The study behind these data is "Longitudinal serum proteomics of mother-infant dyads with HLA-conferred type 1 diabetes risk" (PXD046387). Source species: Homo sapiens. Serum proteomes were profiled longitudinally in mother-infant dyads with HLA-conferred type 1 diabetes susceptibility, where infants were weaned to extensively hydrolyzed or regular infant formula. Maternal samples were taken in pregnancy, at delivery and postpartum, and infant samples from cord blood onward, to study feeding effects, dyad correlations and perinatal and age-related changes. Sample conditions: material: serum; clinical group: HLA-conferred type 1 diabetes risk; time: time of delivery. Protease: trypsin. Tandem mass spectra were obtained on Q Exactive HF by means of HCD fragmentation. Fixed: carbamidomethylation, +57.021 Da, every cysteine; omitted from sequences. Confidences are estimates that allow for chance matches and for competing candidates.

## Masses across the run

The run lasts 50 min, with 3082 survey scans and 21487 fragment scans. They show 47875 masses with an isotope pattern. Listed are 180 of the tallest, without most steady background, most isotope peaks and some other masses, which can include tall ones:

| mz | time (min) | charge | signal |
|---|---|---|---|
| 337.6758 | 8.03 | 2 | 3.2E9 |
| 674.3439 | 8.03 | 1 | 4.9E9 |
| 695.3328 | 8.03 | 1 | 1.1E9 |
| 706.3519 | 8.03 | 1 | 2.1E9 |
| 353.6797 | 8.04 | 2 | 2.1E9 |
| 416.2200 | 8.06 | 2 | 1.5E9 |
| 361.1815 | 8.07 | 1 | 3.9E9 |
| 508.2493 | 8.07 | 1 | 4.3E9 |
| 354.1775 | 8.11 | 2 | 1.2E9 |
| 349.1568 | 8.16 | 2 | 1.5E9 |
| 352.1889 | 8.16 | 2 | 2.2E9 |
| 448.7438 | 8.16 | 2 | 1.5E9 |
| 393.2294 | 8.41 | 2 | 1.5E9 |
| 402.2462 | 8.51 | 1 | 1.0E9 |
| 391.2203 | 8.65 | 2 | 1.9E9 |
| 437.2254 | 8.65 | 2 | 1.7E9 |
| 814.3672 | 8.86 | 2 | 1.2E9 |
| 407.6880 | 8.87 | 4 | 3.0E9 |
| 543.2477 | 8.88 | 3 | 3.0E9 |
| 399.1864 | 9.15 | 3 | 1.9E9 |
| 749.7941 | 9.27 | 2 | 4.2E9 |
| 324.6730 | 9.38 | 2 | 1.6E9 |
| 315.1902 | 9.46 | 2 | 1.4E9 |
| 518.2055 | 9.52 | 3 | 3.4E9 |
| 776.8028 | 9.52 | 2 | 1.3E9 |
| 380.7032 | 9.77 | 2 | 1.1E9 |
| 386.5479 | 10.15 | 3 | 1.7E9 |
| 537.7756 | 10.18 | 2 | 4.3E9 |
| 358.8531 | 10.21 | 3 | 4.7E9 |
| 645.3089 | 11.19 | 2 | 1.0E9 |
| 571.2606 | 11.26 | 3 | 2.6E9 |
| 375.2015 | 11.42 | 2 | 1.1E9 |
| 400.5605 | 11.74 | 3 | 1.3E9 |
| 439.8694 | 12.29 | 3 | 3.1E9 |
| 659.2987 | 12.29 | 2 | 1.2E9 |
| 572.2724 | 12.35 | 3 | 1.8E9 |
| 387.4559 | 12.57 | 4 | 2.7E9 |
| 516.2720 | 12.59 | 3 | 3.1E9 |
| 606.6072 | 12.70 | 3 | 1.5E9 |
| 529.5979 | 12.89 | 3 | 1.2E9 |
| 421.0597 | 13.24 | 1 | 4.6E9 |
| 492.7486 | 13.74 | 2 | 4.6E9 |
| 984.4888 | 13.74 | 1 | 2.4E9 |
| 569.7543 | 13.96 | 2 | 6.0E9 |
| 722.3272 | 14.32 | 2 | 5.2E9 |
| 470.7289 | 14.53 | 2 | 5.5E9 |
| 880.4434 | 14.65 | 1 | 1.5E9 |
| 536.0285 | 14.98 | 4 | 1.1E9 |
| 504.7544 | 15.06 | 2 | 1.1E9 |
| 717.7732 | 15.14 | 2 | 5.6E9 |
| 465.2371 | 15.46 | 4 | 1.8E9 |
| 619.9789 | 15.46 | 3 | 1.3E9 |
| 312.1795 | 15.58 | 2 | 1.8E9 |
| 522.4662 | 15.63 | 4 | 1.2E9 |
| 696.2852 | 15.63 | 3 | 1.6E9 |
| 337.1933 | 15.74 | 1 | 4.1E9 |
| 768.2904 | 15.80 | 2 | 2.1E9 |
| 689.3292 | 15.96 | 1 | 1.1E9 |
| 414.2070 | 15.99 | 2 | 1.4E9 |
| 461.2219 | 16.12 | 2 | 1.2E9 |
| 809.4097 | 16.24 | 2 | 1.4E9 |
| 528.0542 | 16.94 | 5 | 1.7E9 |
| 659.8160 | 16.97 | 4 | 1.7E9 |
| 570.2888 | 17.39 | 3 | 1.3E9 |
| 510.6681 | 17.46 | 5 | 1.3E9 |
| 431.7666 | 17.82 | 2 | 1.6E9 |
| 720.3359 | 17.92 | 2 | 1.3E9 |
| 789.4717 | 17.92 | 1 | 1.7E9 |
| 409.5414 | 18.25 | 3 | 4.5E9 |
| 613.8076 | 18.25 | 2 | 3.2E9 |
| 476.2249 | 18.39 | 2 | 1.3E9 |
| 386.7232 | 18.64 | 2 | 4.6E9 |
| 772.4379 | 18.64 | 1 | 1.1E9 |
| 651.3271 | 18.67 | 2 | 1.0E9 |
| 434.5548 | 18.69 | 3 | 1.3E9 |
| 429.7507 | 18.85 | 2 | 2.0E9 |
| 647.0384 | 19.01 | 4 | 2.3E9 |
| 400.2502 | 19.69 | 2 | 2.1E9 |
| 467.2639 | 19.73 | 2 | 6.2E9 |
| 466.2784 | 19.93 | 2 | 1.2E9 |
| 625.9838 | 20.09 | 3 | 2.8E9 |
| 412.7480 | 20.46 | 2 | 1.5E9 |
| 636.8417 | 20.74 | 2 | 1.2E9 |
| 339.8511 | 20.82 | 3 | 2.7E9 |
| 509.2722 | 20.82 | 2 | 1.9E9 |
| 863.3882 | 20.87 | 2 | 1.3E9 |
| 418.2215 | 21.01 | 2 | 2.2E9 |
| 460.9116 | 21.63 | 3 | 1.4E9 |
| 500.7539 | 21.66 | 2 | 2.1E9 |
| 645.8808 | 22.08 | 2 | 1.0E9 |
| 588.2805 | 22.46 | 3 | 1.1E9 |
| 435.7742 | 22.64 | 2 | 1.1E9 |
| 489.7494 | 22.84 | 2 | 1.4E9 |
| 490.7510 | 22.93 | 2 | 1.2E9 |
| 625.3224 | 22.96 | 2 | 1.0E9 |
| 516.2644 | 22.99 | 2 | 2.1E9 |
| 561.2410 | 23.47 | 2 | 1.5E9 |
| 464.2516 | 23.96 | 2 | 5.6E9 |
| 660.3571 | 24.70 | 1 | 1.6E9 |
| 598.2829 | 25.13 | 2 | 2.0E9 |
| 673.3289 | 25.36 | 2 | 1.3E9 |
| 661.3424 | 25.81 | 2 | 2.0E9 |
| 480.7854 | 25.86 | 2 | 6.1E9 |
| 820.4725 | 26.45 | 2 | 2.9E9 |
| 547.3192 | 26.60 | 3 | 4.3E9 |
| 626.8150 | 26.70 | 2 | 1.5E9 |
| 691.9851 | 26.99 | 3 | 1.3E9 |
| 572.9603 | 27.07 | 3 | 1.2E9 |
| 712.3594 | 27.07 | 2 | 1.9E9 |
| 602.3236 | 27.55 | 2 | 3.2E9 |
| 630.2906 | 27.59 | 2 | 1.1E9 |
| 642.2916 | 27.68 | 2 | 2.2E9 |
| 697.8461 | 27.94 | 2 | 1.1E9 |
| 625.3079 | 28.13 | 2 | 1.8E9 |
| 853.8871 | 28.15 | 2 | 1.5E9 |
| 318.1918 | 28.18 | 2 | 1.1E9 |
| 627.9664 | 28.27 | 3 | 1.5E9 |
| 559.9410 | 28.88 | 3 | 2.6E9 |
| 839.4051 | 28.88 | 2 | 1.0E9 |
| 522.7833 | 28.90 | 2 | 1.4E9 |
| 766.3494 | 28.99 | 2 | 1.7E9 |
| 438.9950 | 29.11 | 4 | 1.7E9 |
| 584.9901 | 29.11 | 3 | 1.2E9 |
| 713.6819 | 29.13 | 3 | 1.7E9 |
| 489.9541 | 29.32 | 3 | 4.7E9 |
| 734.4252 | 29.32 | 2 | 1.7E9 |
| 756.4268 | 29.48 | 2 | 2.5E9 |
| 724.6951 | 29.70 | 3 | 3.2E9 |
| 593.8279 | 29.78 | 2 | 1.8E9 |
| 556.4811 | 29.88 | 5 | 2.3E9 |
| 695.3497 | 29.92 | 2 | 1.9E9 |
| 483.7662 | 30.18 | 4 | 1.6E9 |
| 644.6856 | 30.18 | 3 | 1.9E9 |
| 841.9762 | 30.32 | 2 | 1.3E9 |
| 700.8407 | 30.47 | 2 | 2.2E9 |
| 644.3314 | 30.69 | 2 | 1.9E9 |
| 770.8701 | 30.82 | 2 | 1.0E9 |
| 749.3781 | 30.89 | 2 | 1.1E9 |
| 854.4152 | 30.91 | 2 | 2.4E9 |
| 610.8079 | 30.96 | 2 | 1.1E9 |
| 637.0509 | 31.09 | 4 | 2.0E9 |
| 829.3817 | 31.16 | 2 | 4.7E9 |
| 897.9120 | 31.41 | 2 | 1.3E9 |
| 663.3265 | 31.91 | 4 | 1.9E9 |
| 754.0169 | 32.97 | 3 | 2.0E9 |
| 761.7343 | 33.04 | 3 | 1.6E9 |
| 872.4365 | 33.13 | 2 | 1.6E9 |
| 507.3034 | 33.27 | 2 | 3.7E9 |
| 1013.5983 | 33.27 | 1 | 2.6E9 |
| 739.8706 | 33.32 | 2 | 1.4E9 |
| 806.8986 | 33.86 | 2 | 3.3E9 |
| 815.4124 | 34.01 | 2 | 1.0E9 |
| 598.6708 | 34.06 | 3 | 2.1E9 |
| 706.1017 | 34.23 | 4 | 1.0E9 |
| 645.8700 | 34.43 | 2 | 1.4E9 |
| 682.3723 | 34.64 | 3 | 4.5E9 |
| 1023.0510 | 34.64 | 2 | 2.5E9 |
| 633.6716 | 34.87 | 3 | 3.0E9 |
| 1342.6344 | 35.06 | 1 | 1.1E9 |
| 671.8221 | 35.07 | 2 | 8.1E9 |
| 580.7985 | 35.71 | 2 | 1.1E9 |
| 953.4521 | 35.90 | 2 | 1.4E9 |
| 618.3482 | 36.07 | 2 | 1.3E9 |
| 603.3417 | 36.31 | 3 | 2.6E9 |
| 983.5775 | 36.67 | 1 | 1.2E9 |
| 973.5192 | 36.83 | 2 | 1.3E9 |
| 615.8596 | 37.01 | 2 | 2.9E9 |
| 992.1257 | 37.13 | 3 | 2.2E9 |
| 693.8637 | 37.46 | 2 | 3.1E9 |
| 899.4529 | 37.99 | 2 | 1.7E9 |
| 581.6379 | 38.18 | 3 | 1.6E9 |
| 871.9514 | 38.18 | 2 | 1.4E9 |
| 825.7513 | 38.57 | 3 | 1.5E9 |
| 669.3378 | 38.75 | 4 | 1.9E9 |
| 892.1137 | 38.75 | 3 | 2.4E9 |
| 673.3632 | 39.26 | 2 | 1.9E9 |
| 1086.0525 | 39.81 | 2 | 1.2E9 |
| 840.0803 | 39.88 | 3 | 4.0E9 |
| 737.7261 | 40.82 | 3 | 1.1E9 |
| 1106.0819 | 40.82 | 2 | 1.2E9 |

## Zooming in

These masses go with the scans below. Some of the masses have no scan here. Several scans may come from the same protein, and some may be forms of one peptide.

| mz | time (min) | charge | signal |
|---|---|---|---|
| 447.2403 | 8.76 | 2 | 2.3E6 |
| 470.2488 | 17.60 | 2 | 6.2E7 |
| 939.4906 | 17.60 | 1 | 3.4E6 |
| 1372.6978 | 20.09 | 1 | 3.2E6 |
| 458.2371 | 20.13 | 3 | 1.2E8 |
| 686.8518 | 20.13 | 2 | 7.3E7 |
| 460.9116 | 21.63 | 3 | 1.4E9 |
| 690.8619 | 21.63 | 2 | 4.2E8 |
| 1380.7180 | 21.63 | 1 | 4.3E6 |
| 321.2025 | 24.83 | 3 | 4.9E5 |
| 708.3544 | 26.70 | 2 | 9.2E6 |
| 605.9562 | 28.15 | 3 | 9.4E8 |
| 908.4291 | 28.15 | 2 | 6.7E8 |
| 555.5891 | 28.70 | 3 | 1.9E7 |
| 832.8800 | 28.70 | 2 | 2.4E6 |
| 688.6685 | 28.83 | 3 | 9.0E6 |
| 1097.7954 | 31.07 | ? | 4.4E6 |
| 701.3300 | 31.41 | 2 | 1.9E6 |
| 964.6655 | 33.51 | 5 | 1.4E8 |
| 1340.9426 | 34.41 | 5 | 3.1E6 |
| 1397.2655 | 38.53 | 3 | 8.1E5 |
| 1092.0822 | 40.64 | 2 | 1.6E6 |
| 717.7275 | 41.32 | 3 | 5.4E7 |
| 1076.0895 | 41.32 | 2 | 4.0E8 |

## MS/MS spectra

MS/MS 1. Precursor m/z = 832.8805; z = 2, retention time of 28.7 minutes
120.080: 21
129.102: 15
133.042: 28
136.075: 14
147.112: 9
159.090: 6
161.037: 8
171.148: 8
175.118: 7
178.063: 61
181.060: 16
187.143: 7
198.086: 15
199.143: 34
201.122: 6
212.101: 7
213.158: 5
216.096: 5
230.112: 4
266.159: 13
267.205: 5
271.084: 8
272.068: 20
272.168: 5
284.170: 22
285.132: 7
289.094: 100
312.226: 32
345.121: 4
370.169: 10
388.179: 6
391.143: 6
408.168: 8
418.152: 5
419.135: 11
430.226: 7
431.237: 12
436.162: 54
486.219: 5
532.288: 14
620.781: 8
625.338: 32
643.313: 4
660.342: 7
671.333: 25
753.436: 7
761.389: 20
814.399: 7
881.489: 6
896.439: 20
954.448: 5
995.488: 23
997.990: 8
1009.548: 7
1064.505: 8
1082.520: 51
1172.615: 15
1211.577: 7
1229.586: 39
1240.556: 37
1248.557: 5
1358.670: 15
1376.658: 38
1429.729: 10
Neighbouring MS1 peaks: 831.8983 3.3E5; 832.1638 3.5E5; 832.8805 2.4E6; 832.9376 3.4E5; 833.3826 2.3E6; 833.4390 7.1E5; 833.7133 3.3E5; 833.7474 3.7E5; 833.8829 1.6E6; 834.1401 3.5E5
Ranking: {"CQFFSYATQTFHK": 0.99}
Assignments: imm F (120.080); y1-H2O+ (129.102); a1+ (133.042); imm Y (136.075); y1+ (147.112); int. TQ-H2O (212.101); int. TQ (230.112); y2-H2O+ (266.159); b2-H2O+ (271.084); b2-NH3+ (272.068); y2+ (284.170); int. FH (285.132); b2+ (289.094); a3+ (408.168); b3-H2O+ (418.152); b3-NH3+ (419.135); y3+ (431.237); b3+ (436.162); y4+ (532.288); y5-NH3+ (643.313); y5+ (660.342); y6+ (761.389); y8+ (995.488); y9-H2O+ (1064.505); y9+ (1082.520); y10-H2O+ (1211.577); y10+ (1229.586); y11+ (1376.658)

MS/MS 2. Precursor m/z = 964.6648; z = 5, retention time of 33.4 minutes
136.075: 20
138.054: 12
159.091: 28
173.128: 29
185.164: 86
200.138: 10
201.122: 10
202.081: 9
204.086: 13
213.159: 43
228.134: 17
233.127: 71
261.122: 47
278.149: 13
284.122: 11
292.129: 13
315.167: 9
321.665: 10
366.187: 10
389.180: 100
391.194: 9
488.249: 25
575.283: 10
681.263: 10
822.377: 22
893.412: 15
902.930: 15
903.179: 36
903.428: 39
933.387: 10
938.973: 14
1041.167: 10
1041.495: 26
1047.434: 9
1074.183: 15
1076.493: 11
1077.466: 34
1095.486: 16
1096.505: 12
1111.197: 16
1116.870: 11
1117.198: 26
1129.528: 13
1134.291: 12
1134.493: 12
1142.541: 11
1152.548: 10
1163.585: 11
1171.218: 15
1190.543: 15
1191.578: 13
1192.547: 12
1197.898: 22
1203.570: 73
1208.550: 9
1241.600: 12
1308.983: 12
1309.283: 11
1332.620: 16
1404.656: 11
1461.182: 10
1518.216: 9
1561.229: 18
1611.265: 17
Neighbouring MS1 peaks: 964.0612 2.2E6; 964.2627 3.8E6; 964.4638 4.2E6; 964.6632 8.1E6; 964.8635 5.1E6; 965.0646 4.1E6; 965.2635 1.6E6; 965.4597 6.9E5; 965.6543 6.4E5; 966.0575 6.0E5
Ranking: unassigned

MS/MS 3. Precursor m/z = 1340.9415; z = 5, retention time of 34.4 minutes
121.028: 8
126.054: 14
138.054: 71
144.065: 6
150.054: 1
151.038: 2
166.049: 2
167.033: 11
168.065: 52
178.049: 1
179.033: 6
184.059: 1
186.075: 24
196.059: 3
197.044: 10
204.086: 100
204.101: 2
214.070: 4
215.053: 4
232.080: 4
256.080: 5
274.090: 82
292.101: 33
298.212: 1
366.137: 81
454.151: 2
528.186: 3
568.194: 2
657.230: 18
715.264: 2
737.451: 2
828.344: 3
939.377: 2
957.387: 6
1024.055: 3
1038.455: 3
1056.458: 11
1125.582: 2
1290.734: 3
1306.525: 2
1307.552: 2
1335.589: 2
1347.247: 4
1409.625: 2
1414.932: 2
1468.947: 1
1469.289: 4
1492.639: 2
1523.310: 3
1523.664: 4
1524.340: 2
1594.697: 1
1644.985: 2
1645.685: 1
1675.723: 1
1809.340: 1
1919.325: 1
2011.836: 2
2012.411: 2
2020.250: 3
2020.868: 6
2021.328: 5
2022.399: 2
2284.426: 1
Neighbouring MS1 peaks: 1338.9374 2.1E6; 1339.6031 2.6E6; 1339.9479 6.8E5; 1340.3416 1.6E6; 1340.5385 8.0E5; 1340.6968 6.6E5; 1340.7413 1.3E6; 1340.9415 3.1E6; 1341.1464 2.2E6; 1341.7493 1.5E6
Ranking: no peptide assigned

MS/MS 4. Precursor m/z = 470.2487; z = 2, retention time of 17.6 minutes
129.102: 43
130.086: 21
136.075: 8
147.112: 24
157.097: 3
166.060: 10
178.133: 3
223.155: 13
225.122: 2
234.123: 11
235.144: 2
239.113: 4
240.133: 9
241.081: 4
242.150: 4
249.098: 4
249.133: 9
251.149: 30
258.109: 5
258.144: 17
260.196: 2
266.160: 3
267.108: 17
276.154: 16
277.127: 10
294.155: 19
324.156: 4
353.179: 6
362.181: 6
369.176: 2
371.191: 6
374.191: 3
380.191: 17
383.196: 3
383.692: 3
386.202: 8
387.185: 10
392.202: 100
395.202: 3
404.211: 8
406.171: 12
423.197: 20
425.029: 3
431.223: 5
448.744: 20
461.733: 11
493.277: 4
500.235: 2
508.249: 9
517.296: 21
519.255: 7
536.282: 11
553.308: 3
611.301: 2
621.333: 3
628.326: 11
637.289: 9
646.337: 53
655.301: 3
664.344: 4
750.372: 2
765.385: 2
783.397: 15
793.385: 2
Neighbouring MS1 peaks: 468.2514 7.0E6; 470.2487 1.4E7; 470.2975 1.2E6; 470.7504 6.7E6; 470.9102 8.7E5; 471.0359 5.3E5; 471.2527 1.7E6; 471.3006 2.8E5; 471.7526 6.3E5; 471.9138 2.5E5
Ranking: {"[+43.0058]-LHELQEK": 0.85, "none of these": 0.15}
Assignments: a1+ (129.102); y1-NH3+ (130.086); y1+ (147.112); b1+ (157.097); int. HE-CO (239.113); int. LQ (242.150); int. HE-H2O (249.098); int. QE (258.109); y2-H2O+ (258.144); a2+ (266.160); int. HE (267.108); y2+ (276.154); b2+ (294.155); b5-NH3++ (324.156); int. ELQ-H2O (353.179); int. HEL-H2O (362.181); int. ELQ (371.191); int. HEL (380.191); y6-H2O++ (383.196); y6-NH3++ (383.692); y3-H2O+ (386.202); y3-NH3+ (387.185); y6++ (392.202); a3+ (395.202); y3+ (404.211); b3+ (423.197); precursor-NH3++ (461.733); int. ELQE (500.235); int. HELQ (508.249); y4+ (517.296); b4+ (536.282); y5-H2O+ (628.326); y5+ (646.337); b5+ (664.344); y6-H2O+ (765.385); y6+ (783.397); b6+ (793.385)

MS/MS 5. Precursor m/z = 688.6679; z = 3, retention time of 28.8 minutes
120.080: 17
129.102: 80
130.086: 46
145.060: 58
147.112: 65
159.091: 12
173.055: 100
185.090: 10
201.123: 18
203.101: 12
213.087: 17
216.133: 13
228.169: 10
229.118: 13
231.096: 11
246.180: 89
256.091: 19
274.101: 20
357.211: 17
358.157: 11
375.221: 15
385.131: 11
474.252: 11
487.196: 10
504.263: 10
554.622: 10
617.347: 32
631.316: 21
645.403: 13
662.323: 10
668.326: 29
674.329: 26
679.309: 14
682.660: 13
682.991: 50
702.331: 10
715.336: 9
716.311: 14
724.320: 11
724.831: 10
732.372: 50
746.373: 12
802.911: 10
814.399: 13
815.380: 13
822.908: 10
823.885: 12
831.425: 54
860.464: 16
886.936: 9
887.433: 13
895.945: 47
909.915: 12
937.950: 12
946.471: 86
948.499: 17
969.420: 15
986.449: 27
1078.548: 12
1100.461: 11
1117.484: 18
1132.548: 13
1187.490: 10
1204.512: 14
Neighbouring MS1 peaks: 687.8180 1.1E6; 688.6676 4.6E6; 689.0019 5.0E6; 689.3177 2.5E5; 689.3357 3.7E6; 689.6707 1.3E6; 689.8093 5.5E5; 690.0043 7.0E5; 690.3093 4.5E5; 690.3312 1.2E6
Ranking: {"[+43.0058]-ETEGLRQEMSKDLEEVK": 0.90}
Assignments: y1-H2O+ (129.102); y1-NH3+ (130.086); a1+ (145.060); y1+ (147.112); b1+ (173.055); int. DL-CO (201.123); int. TE-CO (203.101); int. TE-H2O (213.087); int. SK (216.133); y2-H2O+ (228.169); int. DL (229.118); int. TE (231.096); y2+ (246.180); b2-H2O+ (256.091); b2+ (274.101); y3-H2O+ (357.211); int. DLE (358.157); y3+ (375.221); b3-H2O+ (385.131); y8++ (474.252); y4+ (504.263); y14+++ (554.622); y5+ (617.347); y16+++ (631.316); y11++ (668.326); precursor-H2O+++ (682.660); precursor-NH3+++ (682.991); b12++ (724.320); y6+ (732.372); y12++ (746.373); y13++ (802.911); y14-NH3++ (822.908); y14++ (831.425); y7+ (860.464); y15-H2O++ (886.936); y15-NH3++ (887.433); y15++ (895.945); b15++ (909.915); y16-NH3++ (937.950); y16++ (946.471); b8-NH3+ (969.420); b8+ (986.449); y9+ (1078.548); b9-NH3+ (1100.461); b9+ (1117.484); b10-NH3+ (1187.490); b10+ (1204.512)

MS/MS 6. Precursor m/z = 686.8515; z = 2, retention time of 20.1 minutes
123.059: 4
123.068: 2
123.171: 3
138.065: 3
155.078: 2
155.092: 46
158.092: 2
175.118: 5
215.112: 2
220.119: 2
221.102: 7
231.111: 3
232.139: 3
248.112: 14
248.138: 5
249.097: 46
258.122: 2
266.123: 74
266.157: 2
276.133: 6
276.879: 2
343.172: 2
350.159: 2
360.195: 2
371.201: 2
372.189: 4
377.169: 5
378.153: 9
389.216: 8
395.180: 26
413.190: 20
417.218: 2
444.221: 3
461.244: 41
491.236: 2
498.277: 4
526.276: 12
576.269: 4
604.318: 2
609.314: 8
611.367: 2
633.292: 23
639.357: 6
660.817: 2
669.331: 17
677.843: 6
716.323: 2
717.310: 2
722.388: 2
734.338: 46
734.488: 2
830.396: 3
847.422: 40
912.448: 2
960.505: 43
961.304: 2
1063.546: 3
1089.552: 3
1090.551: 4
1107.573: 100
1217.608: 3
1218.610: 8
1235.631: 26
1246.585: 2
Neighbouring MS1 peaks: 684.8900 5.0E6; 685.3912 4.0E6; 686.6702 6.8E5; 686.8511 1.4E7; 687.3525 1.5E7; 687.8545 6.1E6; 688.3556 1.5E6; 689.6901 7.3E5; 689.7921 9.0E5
Ranking: {"HQFLLTGDTQGR": 0.99}
Assignments: y1-NH3+ (158.092); y1+ (175.118); y2-NH3+ (215.112); y2+ (232.139); b2-H2O+ (248.112); int. QF-CO (248.138); b2-NH3+ (249.097); b2+ (266.123); int. QF (276.133); y3-NH3+ (343.172); y3+ (360.195); int. QFL (389.216); b3-H2O+ (395.180); b3+ (413.190); y4-NH3+ (444.221); y4+ (461.244); a4+ (498.277); b4+ (526.276); y5+ (576.269); y11-H2O++ (609.314); a5+ (611.367); y6+ (633.292); b5+ (639.357); precursor-H2O++ (677.843); y7-H2O+ (716.323); y7-NH3+ (717.310); b6-H2O+ (722.388); y7+ (734.338); y8-NH3+ (830.396); y8+ (847.422); b8+ (912.448); y9+ (960.505); y10-H2O+ (1089.552); y10-NH3+ (1090.551); y10+ (1107.573); y11-NH3+ (1218.610); y11+ (1235.631)

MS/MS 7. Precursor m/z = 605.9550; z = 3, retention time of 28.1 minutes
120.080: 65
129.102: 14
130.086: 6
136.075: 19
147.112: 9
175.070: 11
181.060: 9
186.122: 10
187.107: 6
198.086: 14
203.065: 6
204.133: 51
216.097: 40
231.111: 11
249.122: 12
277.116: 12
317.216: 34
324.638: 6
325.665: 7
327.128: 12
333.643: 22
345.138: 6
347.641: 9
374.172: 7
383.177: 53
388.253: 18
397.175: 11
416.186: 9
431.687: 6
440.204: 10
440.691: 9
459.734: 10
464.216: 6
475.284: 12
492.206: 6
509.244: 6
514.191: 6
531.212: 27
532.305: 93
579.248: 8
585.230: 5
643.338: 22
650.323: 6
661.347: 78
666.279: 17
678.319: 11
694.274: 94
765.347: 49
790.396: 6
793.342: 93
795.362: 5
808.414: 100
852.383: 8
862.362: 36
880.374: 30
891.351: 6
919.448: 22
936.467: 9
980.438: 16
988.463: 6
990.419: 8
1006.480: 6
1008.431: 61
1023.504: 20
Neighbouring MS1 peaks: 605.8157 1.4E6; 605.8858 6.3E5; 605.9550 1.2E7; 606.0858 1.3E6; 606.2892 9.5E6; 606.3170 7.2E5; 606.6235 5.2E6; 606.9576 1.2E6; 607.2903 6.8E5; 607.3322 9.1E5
Ranking: {"DSGRDYVSQFEGSALGK": 0.99}
Assignments: imm F (120.080); y1-H2O+ (129.102); y1-NH3+ (130.086); imm Y (136.075); y1+ (147.112); a2+ (175.070); y2-H2O+ (186.122); y2-NH3+ (187.107); int. SQ-H2O (198.086); b2+ (203.065); y2+ (204.133); int. SQ (216.097); int. FE-CO (249.122); int. FE (277.116); y3+ (317.216); int. EGSA (345.138); b6++ (347.641); y4+ (388.253); b7++ (397.175); b4+ (416.186); b8-H2O++ (431.687); b8++ (440.691); y9-H2O++ (459.734); y5+ (475.284); int. SQFE (492.206); b5-NH3+ (514.191); b5+ (531.212); y6+ (532.305); y7-H2O+ (643.338); y7+ (661.347); a6+ (666.279); b6+ (694.274); a7+ (765.347); y8-H2O+ (790.396); b7+ (793.342); y8+ (808.414); a8+ (852.383); b8-H2O+ (862.362); b8+ (880.374); y9-NH3+ (919.448); y9+ (936.467); a9+ (980.438); b9-H2O+ (990.419); y10-NH3+ (1006.480); b9+ (1008.431); y10+ (1023.504)

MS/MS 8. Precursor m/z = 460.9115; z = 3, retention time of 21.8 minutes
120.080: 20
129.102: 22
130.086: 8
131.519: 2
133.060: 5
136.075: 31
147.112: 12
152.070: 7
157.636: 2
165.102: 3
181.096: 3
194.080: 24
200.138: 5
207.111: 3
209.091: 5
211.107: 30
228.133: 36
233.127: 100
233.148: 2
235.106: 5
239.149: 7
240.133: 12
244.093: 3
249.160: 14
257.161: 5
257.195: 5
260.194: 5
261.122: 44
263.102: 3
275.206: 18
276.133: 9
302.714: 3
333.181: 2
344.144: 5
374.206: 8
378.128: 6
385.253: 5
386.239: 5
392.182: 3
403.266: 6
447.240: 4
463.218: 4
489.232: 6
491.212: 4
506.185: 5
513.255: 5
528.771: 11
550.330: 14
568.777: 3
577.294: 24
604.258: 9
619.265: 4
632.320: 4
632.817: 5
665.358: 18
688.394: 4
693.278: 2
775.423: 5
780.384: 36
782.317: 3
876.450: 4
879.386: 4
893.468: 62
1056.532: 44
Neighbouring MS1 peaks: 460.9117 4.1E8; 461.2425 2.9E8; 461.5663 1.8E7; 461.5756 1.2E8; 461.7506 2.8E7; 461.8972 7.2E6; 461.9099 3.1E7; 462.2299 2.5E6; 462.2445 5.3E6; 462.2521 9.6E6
Ranking: {"VQPYLDDFQKK": 0.99}
Assignments: imm F (120.080); y1-H2O+ (129.102); y1-NH3+ (130.086); imm Y (136.075); y1+ (147.112); a2+ (200.138); b2-NH3+ (211.107); b2+ (228.133); int. PY-CO (233.127); int. DF-CO (235.106); int. QK (257.161); y2-H2O+ (257.195); int. PY (261.122); int. DF (263.102); y2+ (275.206); int. FQ (276.133); y5++ (333.181); int. LDD (344.144); int. PYL (374.206); int. DDF (378.128); y3-H2O+ (385.253); y3-NH3+ (386.239); int. YLD (392.182); y3+ (403.266); y7++ (447.240); int. PYLD (489.232); int. LDDF (491.212); int. DDFQ (506.185); y8++ (528.771); y4+ (550.330); y9-NH3++ (568.777); y9++ (577.294); int. PYLDD (604.258); y10-H2O++ (632.320); y10-NH3++ (632.817); y5+ (665.358); y6+ (780.384); y7+ (893.468); y8+ (1056.532)

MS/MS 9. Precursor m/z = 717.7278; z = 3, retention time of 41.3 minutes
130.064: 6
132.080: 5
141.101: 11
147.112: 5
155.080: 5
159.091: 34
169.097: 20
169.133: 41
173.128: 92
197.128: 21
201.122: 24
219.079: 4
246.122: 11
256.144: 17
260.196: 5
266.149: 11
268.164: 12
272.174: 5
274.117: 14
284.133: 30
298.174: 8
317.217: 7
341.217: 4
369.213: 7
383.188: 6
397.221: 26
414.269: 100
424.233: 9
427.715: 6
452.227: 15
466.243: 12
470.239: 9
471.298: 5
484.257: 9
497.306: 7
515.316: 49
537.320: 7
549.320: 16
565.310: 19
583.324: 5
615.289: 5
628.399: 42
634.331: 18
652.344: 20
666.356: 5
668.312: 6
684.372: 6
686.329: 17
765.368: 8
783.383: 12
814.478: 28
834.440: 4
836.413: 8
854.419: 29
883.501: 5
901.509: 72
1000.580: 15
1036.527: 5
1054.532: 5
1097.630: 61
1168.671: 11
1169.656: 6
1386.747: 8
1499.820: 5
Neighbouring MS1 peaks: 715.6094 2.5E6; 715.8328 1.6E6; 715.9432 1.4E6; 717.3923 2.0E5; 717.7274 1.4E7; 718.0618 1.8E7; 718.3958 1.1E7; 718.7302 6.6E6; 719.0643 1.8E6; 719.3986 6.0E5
Ranking: {"SLPAPWLSMAPVSWITPGLK": 0.99}
Assignments: int. PA-CO (141.101); y1+ (147.112); int. PG (155.080); imm W (159.091); int. PA (169.097); int. PV-CO (169.133); a2+ (173.128); int. PV (197.128); b2+ (201.122); int. SM (219.079); int. SW-CO (246.122); y2+ (260.196); int. PAP (266.149); int. APV (268.164); int. SW (274.117); b3+ (298.174); y3+ (317.217); a4+ (341.217); b4+ (369.213); int. PWL (397.221); y4+ (414.269); int. PAPW (452.227); int. PVSW (470.239); int. PWLS (484.257); y5-H2O+ (497.306); y5+ (515.316); y10++ (549.320); int. PAPWL (565.310); int. PVSWI (583.324); int. PWLSM (615.289); y6+ (628.399); b6-H2O+ (634.331); b6+ (652.344); int. PVSWIT (684.372); int. PWLSMA (686.329); y7+ (814.478); b8-H2O+ (834.440); y8-H2O+ (883.501); y8+ (901.509); y9+ (1000.580); b10-H2O+ (1036.527); b10+ (1054.532); y10+ (1097.630); y11+ (1168.671); y13+ (1386.747); y14+ (1499.820)

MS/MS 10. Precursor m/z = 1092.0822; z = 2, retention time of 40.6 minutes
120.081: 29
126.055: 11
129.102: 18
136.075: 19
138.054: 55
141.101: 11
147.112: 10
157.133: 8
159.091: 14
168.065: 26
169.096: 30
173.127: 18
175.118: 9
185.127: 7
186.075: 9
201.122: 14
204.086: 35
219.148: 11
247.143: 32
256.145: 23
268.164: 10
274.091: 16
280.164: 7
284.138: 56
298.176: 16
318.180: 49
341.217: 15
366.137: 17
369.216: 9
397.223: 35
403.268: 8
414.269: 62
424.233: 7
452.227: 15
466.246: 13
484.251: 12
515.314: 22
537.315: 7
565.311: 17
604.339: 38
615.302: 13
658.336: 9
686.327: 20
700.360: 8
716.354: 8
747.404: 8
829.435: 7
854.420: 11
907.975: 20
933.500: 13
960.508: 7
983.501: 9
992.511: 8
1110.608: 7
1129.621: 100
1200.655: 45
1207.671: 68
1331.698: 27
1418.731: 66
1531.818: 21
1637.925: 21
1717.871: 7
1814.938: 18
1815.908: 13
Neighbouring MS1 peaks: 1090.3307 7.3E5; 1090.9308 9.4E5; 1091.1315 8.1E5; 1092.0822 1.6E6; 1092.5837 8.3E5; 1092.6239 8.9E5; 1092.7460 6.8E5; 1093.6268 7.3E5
Compared with scan 9, the neutral mass is about 31.99 Da heavier. Shared peaks include scan 9's b2+, b3+, b4+, y1+, y4+ and y5+. Moved by the same mass, divided by the ion's charge: that scan's y8+ to 933.500, y10+ to 1129.621, y10++ to 565.311, y11+ to 1200.655, y13+ to 1418.731.
Ranking: {"SLPAPWLSMAPVSW[+31.9898]ITPGLK": 0.85, "none of these": 0.15}
Assignments: y1-H2O+ (129.102); y1+ (147.112); imm W (159.091); a2+ (173.127); b2+ (201.122); int. APV (268.164); b3-H2O+ (280.164); b3+ (298.176); a4+ (341.217); b4+ (369.216); int. PWL (397.223); y4+ (414.269); int. PAPW (452.227); int. PWLS (484.251); y5+ (515.314); y10++ (565.311); int. PWLSMA (686.327); int. PVSW[+31.9898]IT (716.354); y7-NH3+ (829.435); y16++ (907.975); y8+ (933.500); b9+ (983.501); y10+ (1129.621); y11+ (1200.655); y12+ (1331.698); y13+ (1418.731); y14+ (1531.818); y15+ (1717.871); y16+ (1814.938)

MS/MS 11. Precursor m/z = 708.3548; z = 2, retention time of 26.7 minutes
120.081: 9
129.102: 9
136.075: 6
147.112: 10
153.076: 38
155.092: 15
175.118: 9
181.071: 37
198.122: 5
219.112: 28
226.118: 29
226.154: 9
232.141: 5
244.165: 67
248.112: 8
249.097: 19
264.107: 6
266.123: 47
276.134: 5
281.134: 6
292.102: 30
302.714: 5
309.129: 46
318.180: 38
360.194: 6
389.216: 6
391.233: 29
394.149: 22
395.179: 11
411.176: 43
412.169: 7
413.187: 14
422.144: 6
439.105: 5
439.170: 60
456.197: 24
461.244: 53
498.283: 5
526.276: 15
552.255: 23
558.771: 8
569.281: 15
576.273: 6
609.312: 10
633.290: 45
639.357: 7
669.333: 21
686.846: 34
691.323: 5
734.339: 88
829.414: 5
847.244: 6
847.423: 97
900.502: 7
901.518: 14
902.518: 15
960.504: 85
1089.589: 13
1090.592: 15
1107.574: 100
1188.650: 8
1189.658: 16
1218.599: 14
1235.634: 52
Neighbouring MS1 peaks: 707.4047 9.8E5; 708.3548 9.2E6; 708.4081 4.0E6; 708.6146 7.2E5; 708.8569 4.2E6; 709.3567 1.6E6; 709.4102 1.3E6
Compared with scan 6, the neutral mass is about 43.01 Da heavier. Shared peaks include that scan's y4+, y5+, y6+, y7+, y8+, y9+, y10+ and y11+. Moved by the same mass: that scan's b2+ to 309.129, b3+ to 456.197, b4+ to 569.281.
Ranking: {"[+43.0058]-HQFLLTGDTQGR": 0.90}
Assignments: imm F (120.081); a1+ (153.076); y1+ (175.118); b1+ (181.071); y2+ (232.141); int. QF (276.134); a2+ (281.134); b2-NH3+ (292.102); b2+ (309.129); y3+ (360.194); int. QFL (389.216); b3-NH3+ (439.170); b3+ (456.197); y4+ (461.244); b4-NH3+ (552.255); b4+ (569.281); y5+ (576.273); y11-H2O++ (609.312); y6+ (633.290); y7+ (734.339); y8-H2O+ (829.414); y8+ (847.423); y9+ (960.504); y10+ (1107.574); y11-NH3+ (1218.599); y11+ (1235.634)

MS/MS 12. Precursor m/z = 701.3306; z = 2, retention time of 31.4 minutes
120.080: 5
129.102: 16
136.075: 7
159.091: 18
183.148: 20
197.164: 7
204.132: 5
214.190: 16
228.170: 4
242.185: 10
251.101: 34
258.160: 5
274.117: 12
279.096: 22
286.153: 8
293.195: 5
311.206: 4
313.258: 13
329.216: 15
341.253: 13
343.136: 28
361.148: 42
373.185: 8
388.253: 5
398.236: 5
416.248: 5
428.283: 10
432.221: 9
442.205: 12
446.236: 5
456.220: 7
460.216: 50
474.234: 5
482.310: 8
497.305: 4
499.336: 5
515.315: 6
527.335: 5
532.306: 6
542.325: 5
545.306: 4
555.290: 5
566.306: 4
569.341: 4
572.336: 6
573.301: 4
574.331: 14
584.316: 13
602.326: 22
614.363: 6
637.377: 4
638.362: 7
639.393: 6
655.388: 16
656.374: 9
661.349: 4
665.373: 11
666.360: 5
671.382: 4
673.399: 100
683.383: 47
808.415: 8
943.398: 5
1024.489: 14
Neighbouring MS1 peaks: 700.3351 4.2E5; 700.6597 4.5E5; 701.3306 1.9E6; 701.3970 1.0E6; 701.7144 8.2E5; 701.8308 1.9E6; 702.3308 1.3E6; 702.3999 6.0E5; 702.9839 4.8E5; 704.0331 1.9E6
Relative to scan 7, the neutral mass is about 414.20 Da lighter. The peaks in common include that scan's y2+, y4+, y6+, y7+ and y8+.
Ranking: {"DYVSQ[+0.9840]FEGSALGK": 0.90}
Assignments: imm F (120.080); y1-H2O+ (129.102); imm Y (136.075); y2+ (204.132); a2+ (251.101); b2+ (279.096); y4+ (388.253); y6+ (532.306); y7+ (661.349); y8+ (808.415); y10+ (1024.489)

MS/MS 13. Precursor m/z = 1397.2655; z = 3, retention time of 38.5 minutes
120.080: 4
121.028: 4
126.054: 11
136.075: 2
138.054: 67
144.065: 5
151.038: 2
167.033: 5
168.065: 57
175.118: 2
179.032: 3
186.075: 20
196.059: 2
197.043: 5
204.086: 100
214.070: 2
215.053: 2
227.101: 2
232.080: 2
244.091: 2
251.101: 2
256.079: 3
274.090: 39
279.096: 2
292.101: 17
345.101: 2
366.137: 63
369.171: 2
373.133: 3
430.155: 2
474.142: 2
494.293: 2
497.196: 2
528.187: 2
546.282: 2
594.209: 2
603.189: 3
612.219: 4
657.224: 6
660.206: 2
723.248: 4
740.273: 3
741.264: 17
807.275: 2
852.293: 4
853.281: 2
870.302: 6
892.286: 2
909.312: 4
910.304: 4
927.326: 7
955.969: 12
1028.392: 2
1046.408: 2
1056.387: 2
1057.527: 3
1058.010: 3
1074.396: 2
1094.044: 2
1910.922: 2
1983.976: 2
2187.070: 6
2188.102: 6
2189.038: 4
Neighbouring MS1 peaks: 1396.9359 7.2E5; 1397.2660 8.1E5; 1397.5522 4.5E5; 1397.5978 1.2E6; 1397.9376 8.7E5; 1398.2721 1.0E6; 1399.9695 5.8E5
Ranking: not identified

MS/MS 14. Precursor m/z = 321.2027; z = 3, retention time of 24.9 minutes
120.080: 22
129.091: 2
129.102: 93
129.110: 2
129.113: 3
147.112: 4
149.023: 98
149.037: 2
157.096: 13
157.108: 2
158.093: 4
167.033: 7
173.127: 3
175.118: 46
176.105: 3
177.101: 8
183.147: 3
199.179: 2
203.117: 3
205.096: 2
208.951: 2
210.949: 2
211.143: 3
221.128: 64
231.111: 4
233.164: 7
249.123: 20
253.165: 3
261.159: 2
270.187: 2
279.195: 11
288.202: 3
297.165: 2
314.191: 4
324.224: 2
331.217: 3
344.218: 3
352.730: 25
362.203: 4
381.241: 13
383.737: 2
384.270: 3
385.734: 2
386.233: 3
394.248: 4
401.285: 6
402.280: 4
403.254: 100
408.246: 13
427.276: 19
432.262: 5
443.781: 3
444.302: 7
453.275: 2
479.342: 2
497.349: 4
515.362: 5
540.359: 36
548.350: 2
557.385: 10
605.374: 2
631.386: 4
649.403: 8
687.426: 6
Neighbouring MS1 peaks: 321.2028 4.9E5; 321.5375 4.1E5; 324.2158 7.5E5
Ranking: {"GVTFLLRR": 0.99}
Assignments: imm F (120.080); a2+ (129.102); imm R (129.113); b2+ (157.096); y1-H2O+ (157.108); y1-NH3+ (158.093); y1+ (175.118); int. TF-CO (221.128); int. TF-H2O (231.111); int. FL-CO (233.164); int. TF (249.123); int. FL (261.159); y4++ (279.195); y2-NH3+ (314.191); y2+ (331.217); y5-NH3++ (344.218); y5++ (352.730); int. TFL (362.203); b7-NH3++ (385.734); b7++ (394.248); y6++ (403.254); y3-NH3+ (427.276); y7-H2O++ (443.781); y3+ (444.302); y4-NH3+ (540.359); y4+ (557.385); b6+ (631.386); y5-NH3+ (687.426)

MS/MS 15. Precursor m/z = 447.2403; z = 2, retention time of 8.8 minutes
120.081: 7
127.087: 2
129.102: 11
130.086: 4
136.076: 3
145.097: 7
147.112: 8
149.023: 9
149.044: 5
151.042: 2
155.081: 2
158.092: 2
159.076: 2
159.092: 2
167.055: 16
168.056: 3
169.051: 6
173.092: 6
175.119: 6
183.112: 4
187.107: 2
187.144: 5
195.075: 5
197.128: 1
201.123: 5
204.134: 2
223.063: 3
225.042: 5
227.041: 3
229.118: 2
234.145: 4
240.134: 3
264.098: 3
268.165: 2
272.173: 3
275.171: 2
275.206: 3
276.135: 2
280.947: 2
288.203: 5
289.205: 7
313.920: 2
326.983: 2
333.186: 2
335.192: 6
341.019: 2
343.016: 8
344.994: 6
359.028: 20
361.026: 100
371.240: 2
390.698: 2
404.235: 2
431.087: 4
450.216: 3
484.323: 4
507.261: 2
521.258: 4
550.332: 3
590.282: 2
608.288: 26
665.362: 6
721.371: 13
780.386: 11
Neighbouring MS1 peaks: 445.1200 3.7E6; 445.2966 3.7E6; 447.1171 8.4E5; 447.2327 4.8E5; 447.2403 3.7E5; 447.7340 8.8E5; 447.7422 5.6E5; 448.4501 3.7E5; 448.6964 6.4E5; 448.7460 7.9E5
Against scan 8, this peptide measures about 487.25 Da lighter. Recurring here: that scan's y1+, y2+, y4+, y5+, y5++ and y6+.
Ranking: {"LDDFQKK": 0.70, "none of these": 0.30}
Assignments: imm F (120.081); y1-H2O+ (129.102); y1-NH3+ (130.086); y1+ (147.112); a2+ (201.123); b2+ (229.118); y2+ (275.206); y5++ (333.186); y6++ (390.698); y4+ (550.332); y5+ (665.362); y6+ (780.386)

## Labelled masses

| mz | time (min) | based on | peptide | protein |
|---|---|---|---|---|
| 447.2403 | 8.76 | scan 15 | LDDFQKK (uncertain) | APOA1, if the peptide is right |
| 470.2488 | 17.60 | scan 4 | [+43.0058]-LHELQEK | APOA1 |
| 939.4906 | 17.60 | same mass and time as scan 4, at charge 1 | [+43.0058]-LHELQEK | APOA1 |
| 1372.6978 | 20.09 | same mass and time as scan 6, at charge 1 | HQFLLTGDTQGR | A1BG |
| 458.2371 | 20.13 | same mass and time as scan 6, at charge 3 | HQFLLTGDTQGR | A1BG |
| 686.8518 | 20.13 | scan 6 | HQFLLTGDTQGR | A1BG |
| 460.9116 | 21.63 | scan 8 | VQPYLDDFQKK | APOA1 |
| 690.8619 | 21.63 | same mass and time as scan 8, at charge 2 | VQPYLDDFQKK | APOA1 |
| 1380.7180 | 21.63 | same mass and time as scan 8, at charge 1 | VQPYLDDFQKK | APOA1 |
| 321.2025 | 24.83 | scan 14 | GVTFLLRR | A1BG |
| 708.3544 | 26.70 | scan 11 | [+43.0058]-HQFLLTGDTQGR | A1BG |
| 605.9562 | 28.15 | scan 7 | DSGRDYVSQFEGSALGK | APOA1 |
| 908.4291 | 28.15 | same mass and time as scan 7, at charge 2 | DSGRDYVSQFEGSALGK | APOA1 |
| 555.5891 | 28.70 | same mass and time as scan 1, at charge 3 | CQFFSYATQTFHK | KLKB1 |
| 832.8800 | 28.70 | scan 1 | CQFFSYATQTFHK | KLKB1 |
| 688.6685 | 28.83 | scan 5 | [+43.0058]-ETEGLRQEMSKDLEEVK | APOA1 |
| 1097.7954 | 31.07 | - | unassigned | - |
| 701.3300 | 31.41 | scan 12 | DYVSQ[+0.9840]FEGSALGK | APOA1 |
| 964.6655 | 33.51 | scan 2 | unassigned | - |
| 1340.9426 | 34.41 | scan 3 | unassigned | - |
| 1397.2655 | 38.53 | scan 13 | unassigned | - |
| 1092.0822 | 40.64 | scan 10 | SLPAPWLSMAPVSW[+31.9898]ITPGLK | A1BG |
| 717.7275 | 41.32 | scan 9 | SLPAPWLSMAPVSWITPGLK | A1BG |
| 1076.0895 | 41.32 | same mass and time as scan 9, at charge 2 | SLPAPWLSMAPVSWITPGLK | A1BG |

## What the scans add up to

- Scans 4, 5, 7, 8 and 12: 5 peptides of Apolipoprotein A-I (APOA1, P02647). These scans cover residues 48-64, 102-118, 121-131 and 158-164 of its 267 residues. Scan 15 may belong here too.
- Scans 6, 9, 10, 11 and 14: 3 peptides of Alpha-1B-glycoprotein (A1BG, P04217). These scans cover residues 79-90, 115-134 and 145-152 of its 495 residues.